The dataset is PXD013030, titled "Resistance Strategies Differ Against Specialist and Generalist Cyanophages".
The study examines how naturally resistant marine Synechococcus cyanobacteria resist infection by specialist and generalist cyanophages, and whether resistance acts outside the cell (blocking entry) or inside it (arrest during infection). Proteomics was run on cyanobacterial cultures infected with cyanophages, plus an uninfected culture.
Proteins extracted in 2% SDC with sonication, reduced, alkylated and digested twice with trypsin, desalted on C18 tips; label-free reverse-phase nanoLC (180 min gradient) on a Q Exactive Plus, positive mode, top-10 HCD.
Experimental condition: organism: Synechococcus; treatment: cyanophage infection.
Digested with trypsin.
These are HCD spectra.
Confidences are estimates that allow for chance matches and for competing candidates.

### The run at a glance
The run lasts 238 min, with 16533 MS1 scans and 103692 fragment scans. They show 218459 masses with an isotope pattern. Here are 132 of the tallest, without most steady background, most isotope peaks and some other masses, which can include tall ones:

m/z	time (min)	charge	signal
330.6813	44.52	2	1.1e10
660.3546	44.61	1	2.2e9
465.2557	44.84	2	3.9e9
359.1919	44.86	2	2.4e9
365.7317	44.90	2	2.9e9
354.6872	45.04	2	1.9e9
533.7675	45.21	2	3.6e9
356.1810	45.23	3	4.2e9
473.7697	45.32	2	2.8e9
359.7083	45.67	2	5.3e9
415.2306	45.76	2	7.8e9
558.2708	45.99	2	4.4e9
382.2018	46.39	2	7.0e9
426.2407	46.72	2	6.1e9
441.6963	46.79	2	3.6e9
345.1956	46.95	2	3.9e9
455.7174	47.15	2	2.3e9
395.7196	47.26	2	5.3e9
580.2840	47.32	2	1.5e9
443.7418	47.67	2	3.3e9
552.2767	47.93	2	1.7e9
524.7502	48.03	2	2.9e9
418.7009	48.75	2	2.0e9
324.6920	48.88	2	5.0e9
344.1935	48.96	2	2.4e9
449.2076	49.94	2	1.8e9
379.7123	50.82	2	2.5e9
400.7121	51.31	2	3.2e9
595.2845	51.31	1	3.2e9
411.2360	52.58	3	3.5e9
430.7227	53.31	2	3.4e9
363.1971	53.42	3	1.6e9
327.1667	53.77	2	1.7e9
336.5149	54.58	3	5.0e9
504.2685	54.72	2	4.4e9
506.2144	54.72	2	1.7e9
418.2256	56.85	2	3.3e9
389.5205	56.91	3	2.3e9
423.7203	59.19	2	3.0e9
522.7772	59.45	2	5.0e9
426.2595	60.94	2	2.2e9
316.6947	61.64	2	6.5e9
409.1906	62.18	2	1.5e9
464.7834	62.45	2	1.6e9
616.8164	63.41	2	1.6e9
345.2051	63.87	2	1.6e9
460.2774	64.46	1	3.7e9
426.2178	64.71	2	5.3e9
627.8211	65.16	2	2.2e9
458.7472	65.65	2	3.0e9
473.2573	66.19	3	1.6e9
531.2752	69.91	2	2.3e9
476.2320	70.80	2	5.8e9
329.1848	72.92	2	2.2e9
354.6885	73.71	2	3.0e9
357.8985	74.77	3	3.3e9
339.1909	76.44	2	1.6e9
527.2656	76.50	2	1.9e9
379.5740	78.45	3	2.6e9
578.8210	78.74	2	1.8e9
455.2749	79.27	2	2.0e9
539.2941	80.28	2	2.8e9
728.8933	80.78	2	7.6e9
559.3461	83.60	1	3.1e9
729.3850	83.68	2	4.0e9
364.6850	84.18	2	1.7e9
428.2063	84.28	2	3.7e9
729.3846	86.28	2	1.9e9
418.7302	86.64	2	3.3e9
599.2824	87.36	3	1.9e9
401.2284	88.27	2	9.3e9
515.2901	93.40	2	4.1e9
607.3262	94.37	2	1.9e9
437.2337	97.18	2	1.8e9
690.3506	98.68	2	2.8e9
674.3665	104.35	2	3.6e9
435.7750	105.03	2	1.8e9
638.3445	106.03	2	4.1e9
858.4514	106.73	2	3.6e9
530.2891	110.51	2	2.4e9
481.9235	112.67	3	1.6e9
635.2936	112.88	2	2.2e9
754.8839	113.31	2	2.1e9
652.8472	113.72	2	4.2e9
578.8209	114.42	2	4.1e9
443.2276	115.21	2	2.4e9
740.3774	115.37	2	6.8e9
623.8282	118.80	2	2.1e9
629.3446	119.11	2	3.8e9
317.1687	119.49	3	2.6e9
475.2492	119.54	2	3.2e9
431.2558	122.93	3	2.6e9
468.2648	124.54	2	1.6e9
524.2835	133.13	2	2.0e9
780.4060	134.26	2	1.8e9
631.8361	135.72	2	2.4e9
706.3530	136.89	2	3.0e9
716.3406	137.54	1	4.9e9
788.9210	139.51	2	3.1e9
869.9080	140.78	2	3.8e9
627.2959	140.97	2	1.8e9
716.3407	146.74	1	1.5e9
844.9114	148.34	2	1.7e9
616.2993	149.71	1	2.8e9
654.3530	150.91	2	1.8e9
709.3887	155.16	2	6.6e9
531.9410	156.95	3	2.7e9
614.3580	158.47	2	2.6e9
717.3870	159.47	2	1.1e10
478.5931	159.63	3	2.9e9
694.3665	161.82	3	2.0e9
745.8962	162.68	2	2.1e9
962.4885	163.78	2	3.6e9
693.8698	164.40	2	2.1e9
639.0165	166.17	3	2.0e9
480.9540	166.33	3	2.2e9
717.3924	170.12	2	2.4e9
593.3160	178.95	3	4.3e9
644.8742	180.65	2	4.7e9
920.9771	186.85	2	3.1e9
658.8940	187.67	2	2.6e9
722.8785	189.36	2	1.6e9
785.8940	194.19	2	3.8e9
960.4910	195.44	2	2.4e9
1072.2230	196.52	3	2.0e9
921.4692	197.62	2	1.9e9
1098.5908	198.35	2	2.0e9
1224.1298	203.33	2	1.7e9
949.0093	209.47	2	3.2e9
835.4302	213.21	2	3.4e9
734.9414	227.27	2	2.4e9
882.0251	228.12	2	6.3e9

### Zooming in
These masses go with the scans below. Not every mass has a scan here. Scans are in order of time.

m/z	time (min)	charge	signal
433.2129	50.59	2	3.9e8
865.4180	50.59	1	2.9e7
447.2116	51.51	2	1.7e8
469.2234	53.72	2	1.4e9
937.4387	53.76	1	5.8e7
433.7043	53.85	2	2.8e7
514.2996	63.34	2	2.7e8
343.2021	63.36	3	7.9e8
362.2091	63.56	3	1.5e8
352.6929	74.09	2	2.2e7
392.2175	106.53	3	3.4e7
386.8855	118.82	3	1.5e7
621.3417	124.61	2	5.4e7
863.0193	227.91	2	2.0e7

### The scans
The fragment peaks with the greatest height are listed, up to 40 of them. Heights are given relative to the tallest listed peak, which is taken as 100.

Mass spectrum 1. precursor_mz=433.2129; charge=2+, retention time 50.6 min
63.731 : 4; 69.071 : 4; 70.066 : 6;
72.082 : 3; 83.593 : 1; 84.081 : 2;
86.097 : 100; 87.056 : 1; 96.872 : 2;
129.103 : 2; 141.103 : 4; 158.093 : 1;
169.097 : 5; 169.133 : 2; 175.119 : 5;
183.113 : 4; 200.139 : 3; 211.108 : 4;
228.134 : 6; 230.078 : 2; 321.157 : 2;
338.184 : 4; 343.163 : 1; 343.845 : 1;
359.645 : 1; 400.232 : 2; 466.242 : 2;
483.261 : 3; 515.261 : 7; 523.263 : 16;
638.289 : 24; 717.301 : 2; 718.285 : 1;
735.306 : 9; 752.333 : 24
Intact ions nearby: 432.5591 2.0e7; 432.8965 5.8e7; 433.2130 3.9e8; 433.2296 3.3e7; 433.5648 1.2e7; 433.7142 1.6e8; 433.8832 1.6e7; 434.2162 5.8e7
Ions assigned:
ion	m/z
y1	175.119
y2	338.184
y3	466.242
y4	523.263
y5	638.289
y6	752.333
b2	228.134
b3	343.163
y1-NH3	158.093
y2-NH3	321.157
y6-NH3	735.306
b2-NH3	211.108
a2	200.139
internal-ND	230.078
Imm-L/I	86.097
Imm-N	87.056
Ranked matches:
#1 INDGQYR: high, 99%

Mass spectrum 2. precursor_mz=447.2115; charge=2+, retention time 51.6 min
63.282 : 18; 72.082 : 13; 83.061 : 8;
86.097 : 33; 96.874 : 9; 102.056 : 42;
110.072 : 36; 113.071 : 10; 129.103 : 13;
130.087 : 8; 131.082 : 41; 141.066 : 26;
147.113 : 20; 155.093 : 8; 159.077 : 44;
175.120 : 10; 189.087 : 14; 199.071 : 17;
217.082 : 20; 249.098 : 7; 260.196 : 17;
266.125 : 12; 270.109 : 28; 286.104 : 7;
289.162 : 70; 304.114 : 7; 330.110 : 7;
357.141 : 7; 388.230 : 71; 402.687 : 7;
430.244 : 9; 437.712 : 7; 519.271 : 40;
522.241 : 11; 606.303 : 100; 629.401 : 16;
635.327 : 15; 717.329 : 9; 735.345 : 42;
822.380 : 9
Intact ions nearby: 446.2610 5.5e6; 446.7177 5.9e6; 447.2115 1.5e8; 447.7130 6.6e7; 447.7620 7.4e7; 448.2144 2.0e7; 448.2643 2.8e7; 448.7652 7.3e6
Ions assigned:
ion	m/z
y1	175.120
y3	289.162
y4	388.230
y5	519.271
y6	606.303
y7	735.345
y8	822.380
b2	159.077
y7-H2O	717.329
y8-H2O^2	402.687
b2-H2O	141.066
b3-H2O	270.109
b4-H2O	357.141
a2	131.082
internal-SE-CO	189.087
internal-SE-H2O	199.071
internal-SE	217.082
internal-SES-H2O	286.104
internal-SES	304.114
Imm-V	72.082
Imm-E	102.056
Ranked matches:
#1 ASESMVGGR: high, 99%

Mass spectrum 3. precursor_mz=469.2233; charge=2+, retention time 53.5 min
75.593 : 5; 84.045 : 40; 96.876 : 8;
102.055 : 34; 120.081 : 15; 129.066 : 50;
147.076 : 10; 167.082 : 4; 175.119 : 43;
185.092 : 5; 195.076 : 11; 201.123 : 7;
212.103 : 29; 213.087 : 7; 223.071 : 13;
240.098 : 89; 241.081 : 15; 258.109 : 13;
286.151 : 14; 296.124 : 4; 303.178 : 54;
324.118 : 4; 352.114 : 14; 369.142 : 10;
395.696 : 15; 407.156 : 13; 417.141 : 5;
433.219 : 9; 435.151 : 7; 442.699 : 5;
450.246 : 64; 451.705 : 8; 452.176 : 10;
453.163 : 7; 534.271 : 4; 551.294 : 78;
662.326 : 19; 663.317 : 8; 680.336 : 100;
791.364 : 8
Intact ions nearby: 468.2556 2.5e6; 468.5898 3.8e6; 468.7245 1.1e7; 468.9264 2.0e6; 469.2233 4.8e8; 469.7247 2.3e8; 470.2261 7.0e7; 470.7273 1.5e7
Ions assigned:
ion	m/z
y1	175.119
y2	303.178
y3	450.246
y4	551.294
y5	680.336
b2	258.109
y2-NH3	286.151
y3-NH3	433.219
y4-NH3	534.271
y5-H2O	662.326
y6-NH3	791.364
y6-H2O^2	395.696
b2-H2O	240.098
b2-NH3	241.081
b3-H2O	369.142
a1	102.055
Imm-E-H2O	84.045
Imm-F	120.081
Ranked matches:
#1 EQETFQR: high, 99%

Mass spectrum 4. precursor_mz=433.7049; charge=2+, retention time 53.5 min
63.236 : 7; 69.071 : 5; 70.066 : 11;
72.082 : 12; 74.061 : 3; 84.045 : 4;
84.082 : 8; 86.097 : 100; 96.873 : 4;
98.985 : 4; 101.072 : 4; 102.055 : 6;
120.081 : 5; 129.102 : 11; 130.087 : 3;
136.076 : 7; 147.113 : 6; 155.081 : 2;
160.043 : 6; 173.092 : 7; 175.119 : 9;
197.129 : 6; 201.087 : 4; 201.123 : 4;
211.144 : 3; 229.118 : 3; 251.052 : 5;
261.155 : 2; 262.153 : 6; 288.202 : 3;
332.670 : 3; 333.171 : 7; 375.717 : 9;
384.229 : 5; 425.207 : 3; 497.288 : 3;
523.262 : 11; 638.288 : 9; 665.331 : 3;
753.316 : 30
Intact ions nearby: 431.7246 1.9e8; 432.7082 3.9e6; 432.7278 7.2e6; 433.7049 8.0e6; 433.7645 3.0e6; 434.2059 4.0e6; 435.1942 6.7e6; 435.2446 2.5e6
Against scan 1, the neutral mass is about 0.98 Da heavier. The peaks in common include scan 1's y1, y4 and y5. Moved by the same mass: that scan's b2 to 229.118, y6 to 753.316.
Ions assigned:
ion	m/z
y1	175.119
y4	523.262
y5	638.288
y6	753.316
b2	229.118
a2	201.123
Imm-Q-NH3	84.045
Imm-L/I	86.097
Imm-Q	101.072
Imm-Y	136.076
Ranked matches:
#1 IN[Deamidated]DGQYR: fairly high, 95%

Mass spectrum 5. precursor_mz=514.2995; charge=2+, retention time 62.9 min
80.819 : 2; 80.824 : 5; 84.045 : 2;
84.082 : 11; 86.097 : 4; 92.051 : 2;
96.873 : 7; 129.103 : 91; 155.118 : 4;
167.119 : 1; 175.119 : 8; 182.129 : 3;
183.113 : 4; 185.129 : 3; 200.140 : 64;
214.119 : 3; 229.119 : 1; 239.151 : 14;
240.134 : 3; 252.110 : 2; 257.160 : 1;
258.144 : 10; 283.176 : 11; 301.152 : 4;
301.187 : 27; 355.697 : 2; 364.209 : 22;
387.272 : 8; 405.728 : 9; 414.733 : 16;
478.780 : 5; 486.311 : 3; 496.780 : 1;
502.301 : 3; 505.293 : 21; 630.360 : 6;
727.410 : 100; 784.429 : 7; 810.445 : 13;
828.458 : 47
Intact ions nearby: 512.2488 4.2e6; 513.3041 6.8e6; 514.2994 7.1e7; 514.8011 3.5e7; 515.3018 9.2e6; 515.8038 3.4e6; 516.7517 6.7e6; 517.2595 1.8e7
Ions assigned:
ion	m/z
y1	175.119
y3	387.272
y4	502.301
y5	630.360
y6	727.410
y6^2	364.209
y7	828.458
y7^2	414.733
y8^2	478.780
b2	200.140
b3	301.187
y6-NH3^2	355.697
y7-H2O	810.445
y7-H2O^2	405.728
b2-H2O	182.129
b2-NH3	183.113
b3-H2O	283.176
precursor-H2O^2	505.293
Imm-Q-NH3	84.045
Imm-K-NH3	84.082
Imm-L/I	86.097
Ranked matches:
#1 AKTPQDVLR: high, 99%

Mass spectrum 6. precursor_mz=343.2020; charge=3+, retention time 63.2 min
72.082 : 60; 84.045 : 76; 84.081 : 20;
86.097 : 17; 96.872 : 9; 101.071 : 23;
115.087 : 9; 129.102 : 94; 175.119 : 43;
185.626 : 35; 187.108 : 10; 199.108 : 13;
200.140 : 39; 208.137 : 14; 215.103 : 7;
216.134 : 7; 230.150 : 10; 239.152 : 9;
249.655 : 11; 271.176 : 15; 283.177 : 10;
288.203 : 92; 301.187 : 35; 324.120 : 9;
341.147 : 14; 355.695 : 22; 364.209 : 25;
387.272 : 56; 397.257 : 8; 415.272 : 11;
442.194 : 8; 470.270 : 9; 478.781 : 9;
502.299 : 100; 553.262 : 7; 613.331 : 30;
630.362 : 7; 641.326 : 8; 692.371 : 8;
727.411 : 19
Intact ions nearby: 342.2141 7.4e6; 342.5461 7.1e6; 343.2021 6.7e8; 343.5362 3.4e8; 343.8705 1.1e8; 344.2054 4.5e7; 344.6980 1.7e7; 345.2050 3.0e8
Same neutral mass as scan 5, at another charge and at about the same time. The peaks in common include scan 5's b3, y1, y3, y4, y5, y6, y6^2 and y8^2.
Ions assigned:
ion	m/z
y1	175.119
y2	288.203
y3	387.272
y4	502.299
y5	630.362
y6	727.411
y6^2	364.209
y8^2	478.781
b2	200.140
b3	301.187
b6	641.326
y2-NH3	271.176
y3-NH3^2	185.626
y5-NH3	613.331
y6-NH3^2	355.695
y8-NH3^2	470.270
b3-H2O	283.177
internal-DV-CO	187.108
internal-TP	199.108
internal-DV	215.103
internal-KT	230.150
internal-PQD	341.147
internal-TPQD	442.194
Imm-V	72.082
Imm-Q-NH3	84.045
Imm-K-NH3	84.081
Imm-L/I	86.097
Imm-Q	101.071
Ranked matches:
#1 AKTPQDVLR: high, 99%

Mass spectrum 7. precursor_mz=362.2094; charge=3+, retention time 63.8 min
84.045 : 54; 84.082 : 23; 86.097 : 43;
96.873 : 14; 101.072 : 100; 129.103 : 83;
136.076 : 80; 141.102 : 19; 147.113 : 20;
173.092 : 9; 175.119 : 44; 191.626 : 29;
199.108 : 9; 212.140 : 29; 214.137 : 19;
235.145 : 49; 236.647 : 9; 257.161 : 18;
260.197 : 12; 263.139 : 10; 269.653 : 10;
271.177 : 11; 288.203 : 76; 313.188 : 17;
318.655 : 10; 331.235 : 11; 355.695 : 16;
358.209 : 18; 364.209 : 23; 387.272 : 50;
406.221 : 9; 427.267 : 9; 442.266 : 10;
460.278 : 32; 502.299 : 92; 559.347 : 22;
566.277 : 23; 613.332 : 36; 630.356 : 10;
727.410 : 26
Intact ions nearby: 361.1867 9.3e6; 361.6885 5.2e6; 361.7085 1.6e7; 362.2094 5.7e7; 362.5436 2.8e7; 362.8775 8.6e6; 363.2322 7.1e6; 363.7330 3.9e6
Relative to scan 5, this peptide measures about 57.02 Da heavier. Recurring here: that scan's y1, y3, y4, y5, y6 and y6^2. Moved by the same mass: that scan's b2 to 257.161, b3 to 358.209.
Ions assigned:
ion	m/z
y1	175.119
y2	288.203
y3	387.272
y4	502.299
y5	630.356
y6	727.410
y6^2	364.209
b2	257.161
b3	358.209
y2-NH3	271.177
y5-NH3	613.332
y6-NH3^2	355.695
y7-NH3^2	406.221
a1	101.072
internal-TP	199.108
Imm-Q-NH3	84.045
Imm-K-NH3	84.082
Imm-L/I	86.097
Ranked matches:
#1 [Carbamidomethyl]-AKTPQDVLR: low, 55%
#2 AK[Carbamidomethyl]TPQDVLR: very low, 15%

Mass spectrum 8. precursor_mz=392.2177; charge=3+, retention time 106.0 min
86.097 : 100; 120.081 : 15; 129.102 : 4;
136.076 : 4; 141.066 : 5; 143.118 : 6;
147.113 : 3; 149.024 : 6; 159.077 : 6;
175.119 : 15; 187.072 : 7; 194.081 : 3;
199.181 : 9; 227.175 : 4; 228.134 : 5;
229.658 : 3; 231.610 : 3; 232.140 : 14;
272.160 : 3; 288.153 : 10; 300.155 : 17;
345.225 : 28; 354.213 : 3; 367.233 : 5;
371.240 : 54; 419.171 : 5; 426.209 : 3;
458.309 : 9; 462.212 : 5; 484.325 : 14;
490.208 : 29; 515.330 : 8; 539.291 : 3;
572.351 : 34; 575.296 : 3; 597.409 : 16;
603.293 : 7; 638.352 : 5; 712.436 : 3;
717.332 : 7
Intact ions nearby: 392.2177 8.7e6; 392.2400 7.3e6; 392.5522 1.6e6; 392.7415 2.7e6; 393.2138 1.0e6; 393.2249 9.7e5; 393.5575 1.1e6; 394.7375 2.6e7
Ions assigned:
ion	m/z
y1	175.119
y2	232.140
y3	345.225
y4	458.309
y4^2	229.658
y5	515.330
y6	572.351
b3	419.171
b4	490.208
b5	603.293
b7	717.332
b4-CH4SO	426.209
b5-CH4SO	539.291
a4	462.212
a5	575.296
internal-LI-CO	199.181
internal-LI	227.175
internal-IGG	228.134
Imm-L/I	86.097
Ranked matches:
#1 M[Oxidation]RDAIGGLIGR: high, 99%
Probably mixed in: ADLIPVR (2+, m/z 392.24): b2 187.072, b3 300.155, y3 371.240, y4 484.325, y5 597.409, y6 712.436

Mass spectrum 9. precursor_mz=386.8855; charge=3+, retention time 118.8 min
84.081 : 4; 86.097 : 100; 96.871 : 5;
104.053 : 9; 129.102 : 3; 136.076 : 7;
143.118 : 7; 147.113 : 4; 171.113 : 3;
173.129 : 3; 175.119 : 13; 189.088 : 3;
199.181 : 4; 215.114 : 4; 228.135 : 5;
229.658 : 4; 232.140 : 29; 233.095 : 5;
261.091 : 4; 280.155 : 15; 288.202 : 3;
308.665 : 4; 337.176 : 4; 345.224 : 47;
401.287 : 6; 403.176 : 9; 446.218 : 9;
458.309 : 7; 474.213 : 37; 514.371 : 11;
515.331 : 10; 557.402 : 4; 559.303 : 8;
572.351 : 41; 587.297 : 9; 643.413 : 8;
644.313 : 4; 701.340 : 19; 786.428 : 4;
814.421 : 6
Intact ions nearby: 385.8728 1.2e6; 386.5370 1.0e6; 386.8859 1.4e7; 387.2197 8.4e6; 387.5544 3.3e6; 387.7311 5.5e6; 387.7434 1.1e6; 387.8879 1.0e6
Relative to scan 8, this peptide measures about 16.00 Da lighter. Shared peaks include scan 8's y1, y2, y3, y4, y4^2, y5 and y6. Shifted by that mass: that scan's b3 to 403.176, b4 to 474.213, b5 to 587.297, b7 to 701.340.
Ions assigned:
ion	m/z
y1	175.119
y2	232.140
y3	345.224
y4	458.309
y4^2	229.658
y5	515.331
y6	572.351
b3	403.176
b4	474.213
b5	587.297
b6	644.313
b7	701.340
b8	814.421
y2-NH3	215.114
a4	446.218
a5	559.303
a8	786.428
internal-IG-CO	143.118
internal-IG	171.113
internal-IGG	228.135
Imm-L/I	86.097
Imm-M	104.053
Ranked matches:
#1 MRDAIGGLIGR: high, 99%

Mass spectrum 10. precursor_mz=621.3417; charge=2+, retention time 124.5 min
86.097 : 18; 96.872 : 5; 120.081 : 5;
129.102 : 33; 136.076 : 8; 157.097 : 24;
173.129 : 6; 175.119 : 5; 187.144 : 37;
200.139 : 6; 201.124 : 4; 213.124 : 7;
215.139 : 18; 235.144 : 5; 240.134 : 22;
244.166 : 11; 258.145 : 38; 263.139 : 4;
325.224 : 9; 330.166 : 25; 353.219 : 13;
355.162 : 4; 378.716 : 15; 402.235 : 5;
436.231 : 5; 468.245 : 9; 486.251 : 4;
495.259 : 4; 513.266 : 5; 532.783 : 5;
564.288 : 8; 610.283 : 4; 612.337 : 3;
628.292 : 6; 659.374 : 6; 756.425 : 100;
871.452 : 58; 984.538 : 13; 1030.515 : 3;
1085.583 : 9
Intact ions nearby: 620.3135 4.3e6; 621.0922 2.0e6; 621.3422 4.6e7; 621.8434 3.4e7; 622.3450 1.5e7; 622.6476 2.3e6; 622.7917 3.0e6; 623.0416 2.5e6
Ions assigned:
ion	m/z
y2	244.166
y4	402.235
y7	659.374
y8	756.425
y8^2	378.716
y9	871.452
y9^2	436.231
y10	984.538
y11	1085.583
b2	157.097
b3	258.145
b5	486.251
b3-H2O	240.134
b4-H2O	353.219
b5-H2O	468.245
a2	129.102
precursor-H2O^2	612.337
internal-VT-CO	173.129
internal-TI-CO	187.144
internal-VT	201.124
internal-TI	215.139
internal-TID	330.166
internal-PGSLSA	513.266
Imm-L/I	86.097
Ranked matches:
#1 GVTIDPGSLSAPK: high, 99%

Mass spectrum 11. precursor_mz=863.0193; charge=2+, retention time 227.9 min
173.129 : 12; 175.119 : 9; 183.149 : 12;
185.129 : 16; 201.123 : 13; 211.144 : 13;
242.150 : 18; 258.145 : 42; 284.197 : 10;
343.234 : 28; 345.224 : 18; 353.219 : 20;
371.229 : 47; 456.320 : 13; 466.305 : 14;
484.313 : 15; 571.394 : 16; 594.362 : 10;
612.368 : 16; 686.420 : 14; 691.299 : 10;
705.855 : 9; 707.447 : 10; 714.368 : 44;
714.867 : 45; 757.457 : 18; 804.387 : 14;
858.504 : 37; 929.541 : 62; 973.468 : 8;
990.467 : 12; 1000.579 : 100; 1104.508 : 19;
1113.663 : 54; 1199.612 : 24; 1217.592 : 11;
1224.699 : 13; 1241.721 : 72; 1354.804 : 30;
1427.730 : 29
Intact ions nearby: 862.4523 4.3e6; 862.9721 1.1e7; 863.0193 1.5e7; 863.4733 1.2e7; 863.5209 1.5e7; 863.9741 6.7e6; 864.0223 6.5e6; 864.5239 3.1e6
Ions assigned:
ion	m/z
y1	175.119
y3	345.224
y5	571.394
y6	686.420
y7	757.457
y8	858.504
y9	929.541
y10	1000.579
y11	1113.663
y12	1241.721
y13	1354.804
b2	201.123
b3	258.145
b4	371.229
b5	484.313
b6	612.368
y12-NH3	1224.699
b4-H2O	353.219
b5-H2O	466.305
b6-H2O	594.362
b7-H2O	707.447
a2	173.129
a4	343.234
a5	456.320
internal-IQ	242.150
internal-IGL	284.197
Ranked matches:
#1 SIGLIQLAATADLIGLR: high, 99%
Probably mixed in: LAIPLLNWLNSEEGR (2+, m/z 862.98): b2 185.129, y6 691.299, y7 804.387, y8 990.467, y9 1104.508, y10 1217.592, y12 1427.730

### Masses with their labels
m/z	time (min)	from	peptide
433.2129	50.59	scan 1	INDGQYR
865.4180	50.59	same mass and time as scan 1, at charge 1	INDGQYR
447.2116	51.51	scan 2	ASESMVGGR
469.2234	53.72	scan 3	EQETFQR
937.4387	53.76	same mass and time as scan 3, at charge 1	EQETFQR
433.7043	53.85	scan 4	IN[Deamidated]DGQYR
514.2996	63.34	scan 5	AKTPQDVLR
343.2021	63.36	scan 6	AKTPQDVLR
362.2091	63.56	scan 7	[Carbamidomethyl]-AKTPQDVLR (uncertain)
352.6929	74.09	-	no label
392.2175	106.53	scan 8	M[Oxidation]RDAIGGLIGR
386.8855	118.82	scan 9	MRDAIGGLIGR
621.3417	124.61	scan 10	GVTIDPGSLSAPK
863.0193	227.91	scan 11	SIGLIQLAATADLIGLR